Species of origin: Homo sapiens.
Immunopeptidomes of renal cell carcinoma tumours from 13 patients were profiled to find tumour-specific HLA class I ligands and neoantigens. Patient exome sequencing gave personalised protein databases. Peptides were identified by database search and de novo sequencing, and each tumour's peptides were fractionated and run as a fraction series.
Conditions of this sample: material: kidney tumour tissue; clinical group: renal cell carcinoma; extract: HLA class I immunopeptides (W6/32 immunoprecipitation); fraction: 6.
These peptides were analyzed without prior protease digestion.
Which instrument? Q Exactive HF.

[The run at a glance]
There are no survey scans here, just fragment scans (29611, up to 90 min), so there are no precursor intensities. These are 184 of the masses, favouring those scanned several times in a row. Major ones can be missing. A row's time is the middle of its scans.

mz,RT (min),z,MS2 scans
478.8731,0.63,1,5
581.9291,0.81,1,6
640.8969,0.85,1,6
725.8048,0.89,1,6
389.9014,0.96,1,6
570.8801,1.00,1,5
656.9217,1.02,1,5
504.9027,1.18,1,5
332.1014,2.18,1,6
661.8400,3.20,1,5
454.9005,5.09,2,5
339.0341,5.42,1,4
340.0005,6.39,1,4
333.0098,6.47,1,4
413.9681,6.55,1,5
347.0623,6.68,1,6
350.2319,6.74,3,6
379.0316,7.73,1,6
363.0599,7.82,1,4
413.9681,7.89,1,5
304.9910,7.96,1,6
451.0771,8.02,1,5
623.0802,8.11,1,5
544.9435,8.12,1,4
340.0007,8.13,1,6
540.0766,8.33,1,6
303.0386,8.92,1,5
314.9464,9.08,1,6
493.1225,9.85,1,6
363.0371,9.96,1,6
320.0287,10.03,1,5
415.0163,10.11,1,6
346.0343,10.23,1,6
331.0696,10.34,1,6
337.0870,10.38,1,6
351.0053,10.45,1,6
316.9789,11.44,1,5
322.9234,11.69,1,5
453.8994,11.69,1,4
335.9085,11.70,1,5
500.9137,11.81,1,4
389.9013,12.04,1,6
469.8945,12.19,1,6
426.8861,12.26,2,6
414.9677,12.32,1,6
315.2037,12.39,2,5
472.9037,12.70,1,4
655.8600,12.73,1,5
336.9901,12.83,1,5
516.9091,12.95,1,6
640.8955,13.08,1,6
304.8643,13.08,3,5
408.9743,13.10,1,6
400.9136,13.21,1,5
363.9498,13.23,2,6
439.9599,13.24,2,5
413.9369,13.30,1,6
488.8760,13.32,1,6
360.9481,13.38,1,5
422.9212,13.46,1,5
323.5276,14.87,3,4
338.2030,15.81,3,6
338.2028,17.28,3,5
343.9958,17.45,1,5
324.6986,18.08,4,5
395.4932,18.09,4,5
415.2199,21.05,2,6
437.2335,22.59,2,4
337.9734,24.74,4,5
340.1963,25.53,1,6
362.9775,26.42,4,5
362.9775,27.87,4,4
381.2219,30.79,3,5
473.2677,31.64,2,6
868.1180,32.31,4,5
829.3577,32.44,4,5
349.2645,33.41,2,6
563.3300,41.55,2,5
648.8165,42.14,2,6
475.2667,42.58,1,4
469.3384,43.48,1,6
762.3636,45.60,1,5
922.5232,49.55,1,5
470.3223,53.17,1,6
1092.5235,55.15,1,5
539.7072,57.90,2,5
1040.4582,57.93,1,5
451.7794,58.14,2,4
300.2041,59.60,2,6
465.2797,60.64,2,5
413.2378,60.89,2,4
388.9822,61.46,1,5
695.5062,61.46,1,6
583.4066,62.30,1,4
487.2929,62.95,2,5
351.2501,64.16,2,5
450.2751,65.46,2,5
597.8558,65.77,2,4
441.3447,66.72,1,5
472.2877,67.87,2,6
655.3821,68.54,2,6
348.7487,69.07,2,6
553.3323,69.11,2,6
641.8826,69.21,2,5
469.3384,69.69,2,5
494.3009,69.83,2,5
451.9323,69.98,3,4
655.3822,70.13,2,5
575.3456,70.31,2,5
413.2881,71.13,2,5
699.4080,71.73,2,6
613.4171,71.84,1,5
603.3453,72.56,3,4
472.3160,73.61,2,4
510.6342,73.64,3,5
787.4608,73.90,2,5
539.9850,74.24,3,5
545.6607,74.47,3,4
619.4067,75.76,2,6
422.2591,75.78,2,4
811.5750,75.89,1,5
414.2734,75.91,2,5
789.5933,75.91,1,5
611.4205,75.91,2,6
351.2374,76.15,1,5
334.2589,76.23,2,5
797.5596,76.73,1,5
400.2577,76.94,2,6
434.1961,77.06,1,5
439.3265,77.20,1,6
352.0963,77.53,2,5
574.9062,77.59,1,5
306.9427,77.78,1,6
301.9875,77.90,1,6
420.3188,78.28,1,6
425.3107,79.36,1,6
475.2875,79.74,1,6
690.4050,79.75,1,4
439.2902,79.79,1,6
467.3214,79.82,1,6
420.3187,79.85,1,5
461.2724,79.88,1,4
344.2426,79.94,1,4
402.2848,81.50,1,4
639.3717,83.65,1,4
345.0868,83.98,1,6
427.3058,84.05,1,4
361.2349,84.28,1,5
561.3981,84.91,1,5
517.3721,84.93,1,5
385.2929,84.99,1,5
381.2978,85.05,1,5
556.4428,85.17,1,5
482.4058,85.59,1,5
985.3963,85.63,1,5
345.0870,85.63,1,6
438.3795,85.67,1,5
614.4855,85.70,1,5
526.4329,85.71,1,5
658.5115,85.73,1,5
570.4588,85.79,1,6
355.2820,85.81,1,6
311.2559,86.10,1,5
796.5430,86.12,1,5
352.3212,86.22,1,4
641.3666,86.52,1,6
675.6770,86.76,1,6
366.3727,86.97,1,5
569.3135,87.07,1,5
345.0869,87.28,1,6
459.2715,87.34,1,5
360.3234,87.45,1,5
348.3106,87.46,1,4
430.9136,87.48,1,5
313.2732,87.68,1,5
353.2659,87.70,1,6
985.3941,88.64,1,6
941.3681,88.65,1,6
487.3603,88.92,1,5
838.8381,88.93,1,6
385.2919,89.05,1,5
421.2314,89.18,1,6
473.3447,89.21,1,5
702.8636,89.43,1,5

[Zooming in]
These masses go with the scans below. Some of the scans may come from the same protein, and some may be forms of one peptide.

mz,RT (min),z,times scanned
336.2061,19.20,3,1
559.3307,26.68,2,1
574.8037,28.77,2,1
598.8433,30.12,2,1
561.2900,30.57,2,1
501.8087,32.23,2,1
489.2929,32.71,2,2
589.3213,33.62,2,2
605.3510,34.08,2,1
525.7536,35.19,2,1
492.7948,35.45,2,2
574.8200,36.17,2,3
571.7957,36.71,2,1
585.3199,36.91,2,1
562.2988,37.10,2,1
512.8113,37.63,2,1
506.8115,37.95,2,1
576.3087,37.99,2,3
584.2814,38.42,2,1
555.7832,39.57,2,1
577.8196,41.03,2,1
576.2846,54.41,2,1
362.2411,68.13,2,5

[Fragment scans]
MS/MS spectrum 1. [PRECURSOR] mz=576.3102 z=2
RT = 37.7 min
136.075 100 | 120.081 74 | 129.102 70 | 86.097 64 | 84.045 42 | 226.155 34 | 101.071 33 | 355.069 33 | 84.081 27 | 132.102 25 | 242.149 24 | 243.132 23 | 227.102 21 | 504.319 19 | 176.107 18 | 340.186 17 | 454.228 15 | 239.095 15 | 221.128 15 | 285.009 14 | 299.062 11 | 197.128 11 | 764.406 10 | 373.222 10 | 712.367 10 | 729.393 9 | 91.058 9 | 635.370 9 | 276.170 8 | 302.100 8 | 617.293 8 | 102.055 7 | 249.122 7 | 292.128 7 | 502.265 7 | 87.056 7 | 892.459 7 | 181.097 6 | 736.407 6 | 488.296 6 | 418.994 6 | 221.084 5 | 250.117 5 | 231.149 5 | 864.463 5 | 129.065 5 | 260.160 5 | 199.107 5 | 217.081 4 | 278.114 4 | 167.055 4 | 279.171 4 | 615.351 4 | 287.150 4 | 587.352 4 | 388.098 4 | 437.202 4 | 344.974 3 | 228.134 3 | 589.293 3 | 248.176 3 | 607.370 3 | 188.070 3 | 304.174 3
Proposed peptide: KFPELNYQL
Match confidence: confident
Runners-up: none close
Peak labels:
84.05  imm E-H2O
84.08  imm K-NH3
86.10  imm L/I
87.06  imm N
101.07  imm Q
102.06  imm E
120.08  imm F
132.10  y1
136.08  imm Y
242.15  y2-H2O
243.13  y2-NH3
248.18  a2
260.16  y2
276.17  b2
340.19  internal-PEL
373.22  b3
454.23  internal-PELN
502.27  b4
587.35  a5
615.35  b5
617.29  internal-PELNY
712.37  b6-NH3
729.39  b6
864.46  a7
892.46  b7

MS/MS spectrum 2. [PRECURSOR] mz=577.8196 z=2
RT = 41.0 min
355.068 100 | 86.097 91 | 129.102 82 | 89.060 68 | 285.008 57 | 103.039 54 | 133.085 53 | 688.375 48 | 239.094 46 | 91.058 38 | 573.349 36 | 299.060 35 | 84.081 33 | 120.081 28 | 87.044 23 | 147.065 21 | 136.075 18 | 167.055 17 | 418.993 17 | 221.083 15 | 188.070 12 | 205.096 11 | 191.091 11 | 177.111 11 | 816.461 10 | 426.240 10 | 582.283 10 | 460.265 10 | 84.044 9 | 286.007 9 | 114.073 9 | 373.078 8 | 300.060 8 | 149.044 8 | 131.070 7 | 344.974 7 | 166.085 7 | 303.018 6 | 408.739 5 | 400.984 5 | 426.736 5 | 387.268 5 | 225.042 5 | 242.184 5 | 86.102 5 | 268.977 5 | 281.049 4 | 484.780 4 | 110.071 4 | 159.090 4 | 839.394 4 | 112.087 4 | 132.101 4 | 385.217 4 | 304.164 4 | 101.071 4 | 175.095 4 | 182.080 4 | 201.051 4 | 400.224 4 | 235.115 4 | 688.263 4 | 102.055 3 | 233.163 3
Proposed peptide: (-17.03)-QNLKDLRVW
Match confidence: confident
Runners-up: none close
Peak labels:
84.04  a1
84.08  imm K-NH3
86.10  imm L/I
101.07  imm Q
112.09  imm R-NH3
159.09  imm W
205.10  y1
304.16  y2
385.22  internal-DLR
400.22  y6-NH3(2+)
408.74  y6(2+)
426.24  b7(2+)
460.27  y3
573.35  y4
582.28  b5
688.38  y5

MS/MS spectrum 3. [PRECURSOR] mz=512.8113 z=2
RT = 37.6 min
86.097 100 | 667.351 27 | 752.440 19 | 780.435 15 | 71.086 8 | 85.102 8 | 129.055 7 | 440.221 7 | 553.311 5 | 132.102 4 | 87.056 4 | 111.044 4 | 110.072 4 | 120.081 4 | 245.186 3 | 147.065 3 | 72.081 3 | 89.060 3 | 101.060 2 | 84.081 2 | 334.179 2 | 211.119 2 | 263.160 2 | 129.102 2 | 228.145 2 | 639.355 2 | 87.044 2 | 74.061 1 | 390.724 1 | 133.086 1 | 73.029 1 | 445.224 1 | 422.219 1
Proposed peptide: ARPDINLIL
Match confidence: confident
Runners-up: none close
Peak labels:
86.10  imm L/I
87.06  imm N
132.10  y1
211.12  b2-NH3
228.15  b2
245.19  y2
334.18  b6(2+)
390.72  b7(2+)
422.22  b4-H2O
440.22  b4
553.31  b5
639.36  a6
667.35  b6
752.44  a7
780.44  b7

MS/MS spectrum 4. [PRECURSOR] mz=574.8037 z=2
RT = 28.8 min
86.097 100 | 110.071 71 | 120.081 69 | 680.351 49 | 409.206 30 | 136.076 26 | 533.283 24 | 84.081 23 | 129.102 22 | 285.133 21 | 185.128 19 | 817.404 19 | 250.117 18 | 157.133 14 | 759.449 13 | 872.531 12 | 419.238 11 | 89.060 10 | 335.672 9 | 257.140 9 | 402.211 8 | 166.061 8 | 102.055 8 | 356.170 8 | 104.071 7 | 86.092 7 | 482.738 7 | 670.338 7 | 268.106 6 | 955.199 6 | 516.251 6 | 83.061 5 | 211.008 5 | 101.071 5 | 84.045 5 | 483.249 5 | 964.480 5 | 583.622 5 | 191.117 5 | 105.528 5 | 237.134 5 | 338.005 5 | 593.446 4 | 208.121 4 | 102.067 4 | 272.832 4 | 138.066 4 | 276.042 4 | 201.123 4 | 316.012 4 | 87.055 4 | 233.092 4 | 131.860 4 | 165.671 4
Proposed peptide: IAFHFNPRF
Match confidence: confident
Runners-up: none close
Peak labels:
86.10  imm L/I
87.06  imm N
110.07  imm H
120.08  imm F
157.13  a2
185.13  b2
257.14  internal-FH-CO
285.13  internal-FH
356.17  internal-AFH
402.21  y3-NH3
409.21  y6(2+)
419.24  y3
482.74  y7(2+)
483.25  b8-H2O(2+)
516.25  y4-NH3
533.28  y4
680.35  y5
817.40  y6
964.48  y7

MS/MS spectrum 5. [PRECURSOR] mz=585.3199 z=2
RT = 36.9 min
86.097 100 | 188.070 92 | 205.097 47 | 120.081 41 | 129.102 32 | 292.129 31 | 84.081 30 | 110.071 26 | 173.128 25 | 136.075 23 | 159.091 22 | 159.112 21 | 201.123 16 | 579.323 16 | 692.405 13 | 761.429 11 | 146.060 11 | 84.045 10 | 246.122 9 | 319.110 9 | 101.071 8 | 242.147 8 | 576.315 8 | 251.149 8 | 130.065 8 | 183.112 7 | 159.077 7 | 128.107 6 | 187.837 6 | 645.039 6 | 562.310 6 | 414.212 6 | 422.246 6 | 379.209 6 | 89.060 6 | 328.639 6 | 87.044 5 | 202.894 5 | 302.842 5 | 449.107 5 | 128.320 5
Proposed peptide: VTLQHLSVSW
Match confidence: confident
Runners-up: none close
Peak labels:
84.05  imm Q-NH3
86.10  imm L/I
101.07  imm Q
110.07  imm H
159.09  imm W
173.13  a2
183.11  b2-H2O
201.12  b2
205.10  y1
242.15  internal-LQ
251.15  internal-HL
292.13  y2
379.21  internal-LQH
576.32  p-H2O(2+)
579.32  b5
692.41  b6
761.43  b7-H2O

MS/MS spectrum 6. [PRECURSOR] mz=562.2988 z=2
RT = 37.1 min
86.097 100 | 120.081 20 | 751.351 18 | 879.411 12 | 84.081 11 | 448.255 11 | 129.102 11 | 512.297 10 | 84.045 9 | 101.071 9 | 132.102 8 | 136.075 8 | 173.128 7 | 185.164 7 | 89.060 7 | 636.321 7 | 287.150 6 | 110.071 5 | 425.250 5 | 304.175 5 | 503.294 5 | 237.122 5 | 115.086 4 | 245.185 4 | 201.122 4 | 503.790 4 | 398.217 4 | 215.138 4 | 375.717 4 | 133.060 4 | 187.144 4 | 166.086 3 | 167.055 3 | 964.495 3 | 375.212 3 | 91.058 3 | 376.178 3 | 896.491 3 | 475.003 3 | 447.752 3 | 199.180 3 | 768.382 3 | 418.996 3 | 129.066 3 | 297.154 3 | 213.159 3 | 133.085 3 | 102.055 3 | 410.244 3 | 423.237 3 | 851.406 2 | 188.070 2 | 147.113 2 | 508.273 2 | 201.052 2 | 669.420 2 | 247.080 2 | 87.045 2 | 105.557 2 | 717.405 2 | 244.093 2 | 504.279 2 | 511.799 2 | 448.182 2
Proposed peptide: FRFGQDQLL
Match confidence: confident
Runners-up: none close
Peak labels:
84.05  imm Q-NH3
86.10  imm L/I
101.07  imm Q
120.08  imm F
132.10  y1
244.09  internal-QD
245.19  y2
287.15  b2-NH3
304.18  b2
376.18  b6(2+)
448.18  internal-FGQD
508.27  b4
636.32  b5
751.35  b6
879.41  b7

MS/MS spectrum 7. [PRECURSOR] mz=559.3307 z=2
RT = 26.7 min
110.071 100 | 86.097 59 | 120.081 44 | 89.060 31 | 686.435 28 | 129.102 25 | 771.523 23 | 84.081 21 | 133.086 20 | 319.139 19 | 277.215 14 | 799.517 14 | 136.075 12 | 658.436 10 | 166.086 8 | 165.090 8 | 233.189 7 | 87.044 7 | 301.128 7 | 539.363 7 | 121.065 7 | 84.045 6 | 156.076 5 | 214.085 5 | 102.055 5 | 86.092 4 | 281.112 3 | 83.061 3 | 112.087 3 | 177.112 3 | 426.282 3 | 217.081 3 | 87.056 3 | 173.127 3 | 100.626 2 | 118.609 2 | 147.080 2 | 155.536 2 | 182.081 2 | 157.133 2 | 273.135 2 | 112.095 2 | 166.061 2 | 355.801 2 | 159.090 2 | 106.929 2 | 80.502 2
Proposed peptide: RVVAIFIHY
Match confidence: confident
Runners-up: none close
Peak labels:
86.10  imm L/I
110.07  imm H
112.09  imm R-NH3
120.08  imm F
136.08  imm Y
182.08  y1
301.13  y2-H2O
319.14  y2
426.28  b4
539.36  b5
658.44  a6
686.44  b6
771.52  a7
799.52  b7

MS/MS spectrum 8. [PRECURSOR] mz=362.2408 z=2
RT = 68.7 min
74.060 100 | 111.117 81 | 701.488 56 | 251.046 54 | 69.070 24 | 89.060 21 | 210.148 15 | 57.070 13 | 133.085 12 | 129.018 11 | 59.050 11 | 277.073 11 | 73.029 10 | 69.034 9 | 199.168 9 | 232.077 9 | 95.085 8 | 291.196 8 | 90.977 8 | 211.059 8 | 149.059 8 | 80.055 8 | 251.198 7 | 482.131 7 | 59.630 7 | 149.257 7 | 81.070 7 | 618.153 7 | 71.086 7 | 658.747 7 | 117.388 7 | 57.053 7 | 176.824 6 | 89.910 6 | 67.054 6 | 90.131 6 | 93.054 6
Proposed peptide: no reliable match

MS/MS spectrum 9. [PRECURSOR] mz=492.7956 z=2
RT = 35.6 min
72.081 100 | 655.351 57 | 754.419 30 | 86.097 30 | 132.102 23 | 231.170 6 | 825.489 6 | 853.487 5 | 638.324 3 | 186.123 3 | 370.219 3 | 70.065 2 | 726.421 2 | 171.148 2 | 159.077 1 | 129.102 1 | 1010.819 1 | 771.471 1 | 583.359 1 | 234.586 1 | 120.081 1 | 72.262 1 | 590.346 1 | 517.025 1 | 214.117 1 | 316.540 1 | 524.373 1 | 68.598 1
Proposed peptide: NVRIGDVVL
Match confidence: confident
Runners-up: none close
Peak labels:
72.08  imm V
86.10  imm L/I
132.10  y1
186.12  a2
214.12  b2
231.17  y2
370.22  b3
638.32  b6-NH3
655.35  b6
726.42  a7
754.42  b7
771.47  y7
825.49  a8
853.49  b8

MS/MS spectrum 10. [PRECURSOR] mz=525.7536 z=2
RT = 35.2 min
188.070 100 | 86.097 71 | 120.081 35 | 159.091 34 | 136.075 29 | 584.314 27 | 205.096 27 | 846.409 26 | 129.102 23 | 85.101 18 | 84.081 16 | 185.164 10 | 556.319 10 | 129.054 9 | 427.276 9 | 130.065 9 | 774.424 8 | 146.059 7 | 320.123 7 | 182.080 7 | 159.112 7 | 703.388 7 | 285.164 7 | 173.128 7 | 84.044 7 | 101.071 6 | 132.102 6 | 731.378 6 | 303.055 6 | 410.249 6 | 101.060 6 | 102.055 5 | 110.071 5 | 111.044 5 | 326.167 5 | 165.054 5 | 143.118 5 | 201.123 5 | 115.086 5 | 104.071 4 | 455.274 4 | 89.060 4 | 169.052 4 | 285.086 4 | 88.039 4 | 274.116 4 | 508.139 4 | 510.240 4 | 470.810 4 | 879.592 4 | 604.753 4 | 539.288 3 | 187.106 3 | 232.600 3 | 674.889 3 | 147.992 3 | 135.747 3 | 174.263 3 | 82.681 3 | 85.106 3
Proposed peptide: GARGIEFDW
Match confidence: confident
Runners-up: none close
Peak labels:
84.04  imm E-H2O
86.10  imm L/I
88.04  imm D
101.07  a2
102.06  imm E
120.08  imm F
159.09  imm W
205.10  y1
285.16  b3
320.12  y2
427.28  a5
455.27  b5
556.32  a6
584.31  b6
703.39  a7
731.38  b7
846.41  b8

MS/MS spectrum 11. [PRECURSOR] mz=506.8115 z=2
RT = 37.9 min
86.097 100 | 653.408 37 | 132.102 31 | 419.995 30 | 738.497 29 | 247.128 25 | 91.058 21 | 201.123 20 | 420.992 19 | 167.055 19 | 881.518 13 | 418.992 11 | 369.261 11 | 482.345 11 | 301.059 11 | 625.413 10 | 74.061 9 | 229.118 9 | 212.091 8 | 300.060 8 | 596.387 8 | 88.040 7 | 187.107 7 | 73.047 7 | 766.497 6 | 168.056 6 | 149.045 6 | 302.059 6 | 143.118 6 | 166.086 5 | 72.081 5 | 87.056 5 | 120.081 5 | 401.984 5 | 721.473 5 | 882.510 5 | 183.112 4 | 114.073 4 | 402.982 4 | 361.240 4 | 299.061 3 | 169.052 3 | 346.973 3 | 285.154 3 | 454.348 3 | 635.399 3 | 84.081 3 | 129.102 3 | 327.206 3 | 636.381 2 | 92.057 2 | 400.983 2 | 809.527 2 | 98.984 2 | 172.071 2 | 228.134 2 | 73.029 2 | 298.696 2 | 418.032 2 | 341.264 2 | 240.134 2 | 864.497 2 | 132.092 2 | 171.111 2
Proposed peptide: RIVLNGIDL
Match confidence: confident
Runners-up: none close
Peak labels:
72.08  imm V
86.10  imm L/I
87.06  imm N
88.04  imm D
132.10  y1
143.12  internal-GI-CO
171.11  internal-GI
172.07  internal-NG
228.13  internal-LN
229.12  y2-H2O
247.13  y2
285.15  internal-LNG
298.70  b5(2+)
327.21  b6(2+)
341.26  a3
369.26  b3
454.35  a4
482.35  b4
596.39  b5
625.41  a6
635.40  b6-H2O
636.38  b6-NH3
653.41  b6
738.50  a7
766.50  b7
864.50  b8-NH3
881.52  b8

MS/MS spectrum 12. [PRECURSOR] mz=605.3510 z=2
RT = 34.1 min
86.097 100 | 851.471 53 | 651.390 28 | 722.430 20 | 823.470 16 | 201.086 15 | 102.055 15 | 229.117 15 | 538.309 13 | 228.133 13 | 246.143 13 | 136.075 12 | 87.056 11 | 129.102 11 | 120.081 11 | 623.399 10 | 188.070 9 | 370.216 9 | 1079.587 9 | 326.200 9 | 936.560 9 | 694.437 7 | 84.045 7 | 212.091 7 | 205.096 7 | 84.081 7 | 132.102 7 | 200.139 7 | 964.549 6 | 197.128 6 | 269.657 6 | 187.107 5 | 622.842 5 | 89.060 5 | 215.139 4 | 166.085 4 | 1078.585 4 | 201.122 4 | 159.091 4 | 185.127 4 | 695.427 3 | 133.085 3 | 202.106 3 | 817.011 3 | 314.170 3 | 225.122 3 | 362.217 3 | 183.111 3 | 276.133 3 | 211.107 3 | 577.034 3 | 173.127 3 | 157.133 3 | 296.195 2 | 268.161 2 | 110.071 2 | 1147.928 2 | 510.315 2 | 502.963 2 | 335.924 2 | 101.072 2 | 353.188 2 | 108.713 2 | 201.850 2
Proposed peptide: RVNPALAELNL
Match confidence: confident
Runners-up: none close
Peak labels:
84.05  imm E-H2O
86.10  imm L/I
87.06  imm N
102.06  imm E
132.10  y1
157.13  internal-AL-CO
185.13  internal-AL
201.09  internal-AE
228.13  y2-H2O
229.12  y2-NH3
246.14  y2
269.66  b5(2+)
314.17  internal-LAE
326.20  b6(2+)
353.19  b3-NH3
370.22  b3
510.32  a5
538.31  b5
623.40  a6
651.39  b6
694.44  a7
722.43  b7
823.47  a8
851.47  b8
936.56  a9
964.55  b9
1078.59  b10

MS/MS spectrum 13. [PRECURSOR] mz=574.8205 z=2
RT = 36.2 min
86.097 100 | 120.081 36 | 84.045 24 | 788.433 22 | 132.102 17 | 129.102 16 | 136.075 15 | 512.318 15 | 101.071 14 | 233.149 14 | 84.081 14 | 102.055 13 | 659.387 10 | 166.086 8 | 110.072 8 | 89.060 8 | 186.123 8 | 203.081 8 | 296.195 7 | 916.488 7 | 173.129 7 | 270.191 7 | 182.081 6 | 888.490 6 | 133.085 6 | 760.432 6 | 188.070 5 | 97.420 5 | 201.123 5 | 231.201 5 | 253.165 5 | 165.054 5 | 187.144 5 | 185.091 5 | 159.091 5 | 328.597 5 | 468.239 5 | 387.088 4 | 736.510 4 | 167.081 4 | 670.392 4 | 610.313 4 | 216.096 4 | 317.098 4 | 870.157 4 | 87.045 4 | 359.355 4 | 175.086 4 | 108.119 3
Proposed peptide: LRIEFEQTL
Match confidence: confident
Runners-up: none close
Peak labels:
84.05  imm E-H2O
86.10  imm L/I
101.07  imm Q
102.06  imm E
120.08  imm F
132.10  y1
233.15  y2
253.17  b2-NH3
270.19  b2
512.32  b4
659.39  b5
760.43  a6
788.43  b6
888.49  a7
916.49  b7

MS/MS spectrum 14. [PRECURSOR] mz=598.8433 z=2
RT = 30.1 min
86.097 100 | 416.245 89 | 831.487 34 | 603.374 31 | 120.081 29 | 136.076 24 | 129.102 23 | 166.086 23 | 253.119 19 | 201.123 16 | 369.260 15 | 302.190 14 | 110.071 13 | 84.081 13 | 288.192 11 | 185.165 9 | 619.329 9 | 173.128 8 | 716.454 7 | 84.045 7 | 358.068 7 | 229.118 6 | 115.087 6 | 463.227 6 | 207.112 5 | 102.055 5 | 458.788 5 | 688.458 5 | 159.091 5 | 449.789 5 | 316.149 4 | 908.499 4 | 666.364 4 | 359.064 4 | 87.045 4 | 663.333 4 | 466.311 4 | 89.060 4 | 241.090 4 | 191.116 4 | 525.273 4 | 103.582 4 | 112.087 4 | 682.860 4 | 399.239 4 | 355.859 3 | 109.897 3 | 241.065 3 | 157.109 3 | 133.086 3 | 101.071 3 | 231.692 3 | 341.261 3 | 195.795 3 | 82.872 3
Proposed peptide: LVRPHIDISF
Match confidence: confident
Runners-up: none close
Peak labels:
86.10  imm L/I
110.07  imm H
112.09  imm R-NH3
120.08  imm F
166.09  y1
173.13  internal-IS-CO
185.17  a2
201.12  internal-IS
229.12  internal-ID
253.12  y2
302.19  b5(2+)
316.15  internal-DIS
341.26  a3
369.26  b3
416.25  b7(2+)
463.23  internal-PHID
466.31  b4
603.37  b5
688.46  a6
716.45  b6
831.49  b7

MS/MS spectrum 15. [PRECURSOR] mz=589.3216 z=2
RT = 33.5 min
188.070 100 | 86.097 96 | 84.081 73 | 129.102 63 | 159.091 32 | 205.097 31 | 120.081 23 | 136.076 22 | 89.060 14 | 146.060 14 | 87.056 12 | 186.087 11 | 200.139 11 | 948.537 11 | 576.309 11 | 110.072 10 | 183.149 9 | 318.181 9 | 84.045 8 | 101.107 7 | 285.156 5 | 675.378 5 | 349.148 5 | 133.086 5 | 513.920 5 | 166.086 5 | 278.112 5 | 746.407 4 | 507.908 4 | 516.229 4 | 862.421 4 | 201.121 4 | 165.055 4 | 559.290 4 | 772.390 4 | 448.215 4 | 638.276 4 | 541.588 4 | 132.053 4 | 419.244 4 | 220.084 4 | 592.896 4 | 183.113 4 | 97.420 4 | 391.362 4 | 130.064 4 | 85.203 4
Proposed peptide: KVYNAVANLW
Match confidence: confident
Runners-up: none close
Peak labels:
84.08  imm K-NH3
86.10  imm L/I
87.06  imm N
101.11  a1
136.08  imm Y
159.09  imm W
205.10  y1
285.16  internal-NAV
318.18  y2
349.15  internal-YNA
448.22  internal-VYNA
559.29  b5-NH3
576.31  b5
675.38  b6
746.41  b7

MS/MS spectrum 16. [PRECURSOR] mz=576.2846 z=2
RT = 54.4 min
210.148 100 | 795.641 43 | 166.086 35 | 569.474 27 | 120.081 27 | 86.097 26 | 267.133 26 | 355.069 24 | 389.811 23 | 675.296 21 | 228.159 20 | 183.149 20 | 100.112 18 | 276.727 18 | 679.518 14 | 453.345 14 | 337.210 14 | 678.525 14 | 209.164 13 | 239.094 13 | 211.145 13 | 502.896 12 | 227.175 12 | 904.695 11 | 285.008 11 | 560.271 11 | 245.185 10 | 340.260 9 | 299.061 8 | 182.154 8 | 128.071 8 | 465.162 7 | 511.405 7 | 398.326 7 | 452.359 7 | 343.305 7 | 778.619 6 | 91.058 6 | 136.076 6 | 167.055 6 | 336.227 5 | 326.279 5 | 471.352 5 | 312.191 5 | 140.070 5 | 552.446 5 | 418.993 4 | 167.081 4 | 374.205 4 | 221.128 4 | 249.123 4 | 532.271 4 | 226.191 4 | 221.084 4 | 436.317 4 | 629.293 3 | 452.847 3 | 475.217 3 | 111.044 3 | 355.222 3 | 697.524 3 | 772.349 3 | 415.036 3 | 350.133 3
Proposed peptide: PLYGEDPITF
Match confidence: confident
Runners-up: none close
Peak labels:
86.10  imm L/I
120.08  imm F
136.08  imm Y
166.09  y1
183.15  a2
211.15  b2
249.12  y2-H2O
267.13  y2
312.19  internal-PIT
350.13  internal-YGE
374.21  b3
465.16  internal-YGED
560.27  b5
675.30  b6
772.35  b7

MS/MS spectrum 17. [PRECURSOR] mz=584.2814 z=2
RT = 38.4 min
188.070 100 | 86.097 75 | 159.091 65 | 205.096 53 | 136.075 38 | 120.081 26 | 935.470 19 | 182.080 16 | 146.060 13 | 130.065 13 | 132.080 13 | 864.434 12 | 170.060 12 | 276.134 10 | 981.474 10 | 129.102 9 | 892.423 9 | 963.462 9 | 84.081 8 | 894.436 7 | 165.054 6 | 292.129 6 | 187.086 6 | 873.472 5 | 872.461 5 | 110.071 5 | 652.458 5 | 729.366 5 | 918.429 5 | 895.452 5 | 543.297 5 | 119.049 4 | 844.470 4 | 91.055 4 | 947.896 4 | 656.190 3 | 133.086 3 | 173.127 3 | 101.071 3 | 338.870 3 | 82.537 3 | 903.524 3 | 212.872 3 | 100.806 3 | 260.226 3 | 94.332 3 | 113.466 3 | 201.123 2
Proposed peptide: WSLREGYAW
Match confidence: confident
Runners-up: none close
Peak labels:
86.10  imm L/I
136.08  imm Y
159.09  imm W
173.13  internal-SL-CO
187.09  y1-H2O
201.12  internal-SL
205.10  y1
276.13  y2
292.13  internal-GYA
543.30  b4
729.37  b6
864.43  a7
892.42  b7
894.44  y7
935.47  a8
963.46  b8
981.47  y8

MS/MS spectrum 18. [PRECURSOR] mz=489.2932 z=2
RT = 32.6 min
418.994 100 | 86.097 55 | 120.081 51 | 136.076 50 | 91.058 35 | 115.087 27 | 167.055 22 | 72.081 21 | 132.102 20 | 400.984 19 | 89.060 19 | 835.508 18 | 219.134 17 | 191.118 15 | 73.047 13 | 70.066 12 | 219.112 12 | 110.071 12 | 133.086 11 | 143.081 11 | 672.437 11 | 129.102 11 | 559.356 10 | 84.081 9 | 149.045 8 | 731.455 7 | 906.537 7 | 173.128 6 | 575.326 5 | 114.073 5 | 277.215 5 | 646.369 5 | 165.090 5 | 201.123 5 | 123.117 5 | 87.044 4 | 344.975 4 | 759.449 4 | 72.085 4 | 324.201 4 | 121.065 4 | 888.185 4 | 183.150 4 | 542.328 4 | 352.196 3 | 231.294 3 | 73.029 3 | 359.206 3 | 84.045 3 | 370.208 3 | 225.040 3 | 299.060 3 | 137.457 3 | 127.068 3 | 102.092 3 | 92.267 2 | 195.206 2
Proposed peptide: AAYLRALSL
Match confidence: confident
Runners-up: none close
Peak labels:
86.10  imm L/I
115.09  a2
132.10  y1
136.08  imm Y
143.08  b2
201.12  y2-H2O
219.13  y2
542.33  y5-NH3
559.36  y5
575.33  b5
646.37  b6
672.44  y6
731.46  a7
759.45  b7
835.51  y7
906.54  y8

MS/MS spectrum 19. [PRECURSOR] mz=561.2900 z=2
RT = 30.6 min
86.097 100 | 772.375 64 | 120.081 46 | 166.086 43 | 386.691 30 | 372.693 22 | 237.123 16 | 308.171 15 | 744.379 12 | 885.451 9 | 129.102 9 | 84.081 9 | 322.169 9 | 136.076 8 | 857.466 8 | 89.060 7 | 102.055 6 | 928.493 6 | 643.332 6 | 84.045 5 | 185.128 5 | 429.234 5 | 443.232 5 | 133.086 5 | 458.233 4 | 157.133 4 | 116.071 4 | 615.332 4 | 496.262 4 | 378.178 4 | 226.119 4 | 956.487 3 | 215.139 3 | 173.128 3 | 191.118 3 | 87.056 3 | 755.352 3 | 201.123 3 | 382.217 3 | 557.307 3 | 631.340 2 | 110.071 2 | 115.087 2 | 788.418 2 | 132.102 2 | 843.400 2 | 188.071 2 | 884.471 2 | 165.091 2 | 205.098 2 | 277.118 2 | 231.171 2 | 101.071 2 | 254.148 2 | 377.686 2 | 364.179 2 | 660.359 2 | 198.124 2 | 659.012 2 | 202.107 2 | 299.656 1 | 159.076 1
Proposed peptide: PQRNFEIAF
Match confidence: confident
Runners-up: none close
Peak labels:
84.05  imm E-H2O
86.10  imm L/I
87.06  imm N
101.07  imm Q
102.06  imm E
120.08  imm F
157.13  internal-IA-CO
166.09  y1
185.13  internal-IA
198.12  a2
226.12  b2
237.12  y2
277.12  internal-FE
322.17  b5(2+)
377.69  b6-H2O(2+)
378.18  b6-NH3(2+)
382.22  b3
386.69  b6(2+)
443.23  b7(2+)
496.26  b4
615.33  a5
643.33  b5
744.38  a6
755.35  b6-NH3
772.38  b6
857.47  a7
885.45  b7
928.49  a8
956.49  b8

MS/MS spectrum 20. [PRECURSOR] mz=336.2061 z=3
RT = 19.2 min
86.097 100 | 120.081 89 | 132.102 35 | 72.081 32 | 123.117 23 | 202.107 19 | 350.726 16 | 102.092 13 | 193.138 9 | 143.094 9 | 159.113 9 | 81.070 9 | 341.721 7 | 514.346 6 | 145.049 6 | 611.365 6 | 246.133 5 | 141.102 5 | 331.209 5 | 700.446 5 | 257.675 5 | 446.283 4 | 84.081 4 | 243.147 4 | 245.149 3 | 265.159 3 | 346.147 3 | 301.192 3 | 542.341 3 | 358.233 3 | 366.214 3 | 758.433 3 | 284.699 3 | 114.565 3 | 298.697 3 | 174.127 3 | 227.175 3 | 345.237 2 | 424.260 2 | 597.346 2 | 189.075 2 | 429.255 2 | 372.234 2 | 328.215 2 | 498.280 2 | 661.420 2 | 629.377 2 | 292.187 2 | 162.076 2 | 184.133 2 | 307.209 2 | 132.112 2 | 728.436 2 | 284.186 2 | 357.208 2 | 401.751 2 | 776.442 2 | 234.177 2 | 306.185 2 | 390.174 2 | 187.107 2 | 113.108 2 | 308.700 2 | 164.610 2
Proposed peptide: RSKGLSVFL
Match confidence: confident
Runners-up: none close
Peak labels:
72.08  imm V
84.08  imm K-NH3
86.10  imm L/I
120.08  imm F
132.10  y1
159.11  internal-SV-CO
187.11  internal-SV
306.19  b6-H2O(2+)
372.23  b3
429.26  b4
514.35  a5
542.34  b5
611.37  b6-H2O
629.38  b6
700.45  a7
728.44  b7

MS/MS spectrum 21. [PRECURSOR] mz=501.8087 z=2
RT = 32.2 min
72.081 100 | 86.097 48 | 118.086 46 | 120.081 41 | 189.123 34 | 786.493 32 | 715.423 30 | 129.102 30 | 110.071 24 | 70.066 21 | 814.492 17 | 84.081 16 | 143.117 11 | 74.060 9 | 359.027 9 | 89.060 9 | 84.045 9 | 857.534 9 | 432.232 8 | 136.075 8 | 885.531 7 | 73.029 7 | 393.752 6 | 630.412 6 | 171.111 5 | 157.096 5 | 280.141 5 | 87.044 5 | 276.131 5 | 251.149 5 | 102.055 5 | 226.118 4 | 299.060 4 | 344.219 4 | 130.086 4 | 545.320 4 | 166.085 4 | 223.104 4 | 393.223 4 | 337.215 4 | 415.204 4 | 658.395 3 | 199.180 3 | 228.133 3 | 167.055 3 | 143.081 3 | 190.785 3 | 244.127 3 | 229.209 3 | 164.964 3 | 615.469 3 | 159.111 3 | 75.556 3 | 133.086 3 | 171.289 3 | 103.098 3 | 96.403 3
Proposed peptide: FQRLLGVAV
Match confidence: confident
Runners-up: none close
Peak labels:
72.08  imm V
84.05  imm Q-NH3
86.10  imm L/I
118.09  y1
120.08  imm F
129.10  internal-GV-CO
157.10  internal-GV
171.11  y2-H2O
189.12  y2
228.13  internal-GVA
276.13  b2
415.20  b3-NH3
432.23  b3
545.32  b4
630.41  a5
658.40  b5
715.42  b6
786.49  a7
814.49  b7
857.53  a8
885.53  b8

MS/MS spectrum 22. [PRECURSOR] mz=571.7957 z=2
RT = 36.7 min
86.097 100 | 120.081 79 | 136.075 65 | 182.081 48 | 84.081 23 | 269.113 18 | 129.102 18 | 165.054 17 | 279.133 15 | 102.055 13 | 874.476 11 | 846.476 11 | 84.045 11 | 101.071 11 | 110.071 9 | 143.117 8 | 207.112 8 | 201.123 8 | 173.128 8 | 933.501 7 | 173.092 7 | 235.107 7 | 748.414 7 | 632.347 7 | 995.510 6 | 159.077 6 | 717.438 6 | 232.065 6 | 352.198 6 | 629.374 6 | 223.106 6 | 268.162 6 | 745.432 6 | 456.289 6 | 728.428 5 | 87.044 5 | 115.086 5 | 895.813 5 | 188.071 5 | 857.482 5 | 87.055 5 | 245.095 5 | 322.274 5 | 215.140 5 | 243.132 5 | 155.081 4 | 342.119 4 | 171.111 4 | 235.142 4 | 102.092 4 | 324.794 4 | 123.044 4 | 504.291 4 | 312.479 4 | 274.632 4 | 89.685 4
Proposed peptide: FSLRQLESY
Match confidence: confident
Runners-up: none close
Peak labels:
84.05  imm E-H2O
86.10  imm L/I
101.07  imm Q
102.06  imm E
120.08  imm F
136.08  imm Y
173.13  internal-SL-CO
182.08  y1
201.12  internal-SL
207.11  a2
215.14  internal-LE-CO
235.11  b2
243.13  internal-LE
269.11  y2
504.29  b4
632.35  b5
717.44  a6
745.43  b6
846.48  a7
874.48  b7
995.51  y8

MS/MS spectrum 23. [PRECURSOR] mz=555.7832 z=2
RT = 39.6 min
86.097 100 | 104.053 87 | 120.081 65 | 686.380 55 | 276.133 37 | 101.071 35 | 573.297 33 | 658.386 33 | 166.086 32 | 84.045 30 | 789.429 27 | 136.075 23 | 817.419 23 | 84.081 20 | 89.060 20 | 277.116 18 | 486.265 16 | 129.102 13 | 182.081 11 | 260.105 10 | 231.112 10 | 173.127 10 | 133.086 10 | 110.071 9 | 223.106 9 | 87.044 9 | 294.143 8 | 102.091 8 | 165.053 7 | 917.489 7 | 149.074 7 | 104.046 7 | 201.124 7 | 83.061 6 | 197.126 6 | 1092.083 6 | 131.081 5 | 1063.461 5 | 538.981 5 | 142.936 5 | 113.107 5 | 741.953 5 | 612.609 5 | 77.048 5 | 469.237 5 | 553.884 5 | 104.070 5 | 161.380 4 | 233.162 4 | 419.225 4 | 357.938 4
Proposed peptide: RTLDSLMQF
Match confidence: confident
Runners-up: none close
Peak labels:
84.05  imm Q-NH3
86.10  imm L/I
101.07  imm Q
104.05  imm M
120.08  imm F
166.09  y1
173.13  internal-SL-CO
201.12  internal-SL
260.11  internal-MQ
276.13  y2-H2O
277.12  y2-NH3
294.14  y2
469.24  b4-NH3
486.27  b4
573.30  b5
658.39  a6
686.38  b6
789.43  a7
817.42  b7

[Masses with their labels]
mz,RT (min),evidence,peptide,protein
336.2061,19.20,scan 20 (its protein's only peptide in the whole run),RSKGLSVFL,GPNMB (rests on one peptide)
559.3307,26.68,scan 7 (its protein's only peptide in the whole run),RVVAIFIHY,FBXO38 (rests on one peptide)
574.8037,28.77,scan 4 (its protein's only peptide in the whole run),IAFHFNPRF,LGALS12 (or a close relative) (rests on one peptide)
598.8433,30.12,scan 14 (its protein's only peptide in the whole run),LVRPHIDISF,GUCY1B1 (rests on one peptide)
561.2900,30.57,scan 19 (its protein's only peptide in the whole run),PQRNFEIAF,MICU1 (rests on one peptide)
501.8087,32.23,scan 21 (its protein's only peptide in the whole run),FQRLLGVAV,ZNF276 (rests on one peptide)
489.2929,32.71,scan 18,AAYLRALSL,OGT
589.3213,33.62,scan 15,KVYNAVANLW,SMPDL3A
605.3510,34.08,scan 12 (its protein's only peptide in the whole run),RVNPALAELNL,RNH1 (rests on one peptide)
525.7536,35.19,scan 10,GARGIEFDW,TMEM147
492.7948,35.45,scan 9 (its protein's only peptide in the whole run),NVRIGDVVL,PDLIM5 (rests on one peptide)
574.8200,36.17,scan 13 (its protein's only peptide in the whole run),LRIEFEQTL,RNF20 (rests on one peptide)
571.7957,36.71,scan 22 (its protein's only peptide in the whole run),FSLRQLESY,ASB6 (rests on one peptide)
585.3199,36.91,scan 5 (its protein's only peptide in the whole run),VTLQHLSVSW,HELZ2 (rests on one peptide)
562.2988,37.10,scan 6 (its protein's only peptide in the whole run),FRFGQDQLL,WSB1 (rests on one peptide)
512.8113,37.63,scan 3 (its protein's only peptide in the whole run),ARPDINLIL,TMPPE (rests on one peptide)
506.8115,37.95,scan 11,RIVLNGIDL,OGT
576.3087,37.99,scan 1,KFPELNYQL,STAT3
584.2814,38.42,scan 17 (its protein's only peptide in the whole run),WSLREGYAW,RTCB (rests on one peptide)
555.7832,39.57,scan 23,RTLDSLMQF,STAT3
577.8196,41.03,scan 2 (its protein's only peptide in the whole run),(-17.03)-QNLKDLRVW,PFKFB3 (rests on one peptide)
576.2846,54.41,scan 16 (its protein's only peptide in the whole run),PLYGEDPITF,PTPN12 (rests on one peptide)
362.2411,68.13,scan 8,no label,-

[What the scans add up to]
- Scans 1 and 23: 2 peptides of Signal transducer and activator of transcription 3 (STAT3, P40763). These scans cover residues 354-362 and 729-737 of its 770 residues.
- Scans 11 and 18: 2 peptides of UDP-N-acetylglucosamine--peptide N-acetylglucosaminyltransferase 110 kDa subunit (OGT, O15294). These scans cover residues 246-254 and 733-741 of its 1046 residues.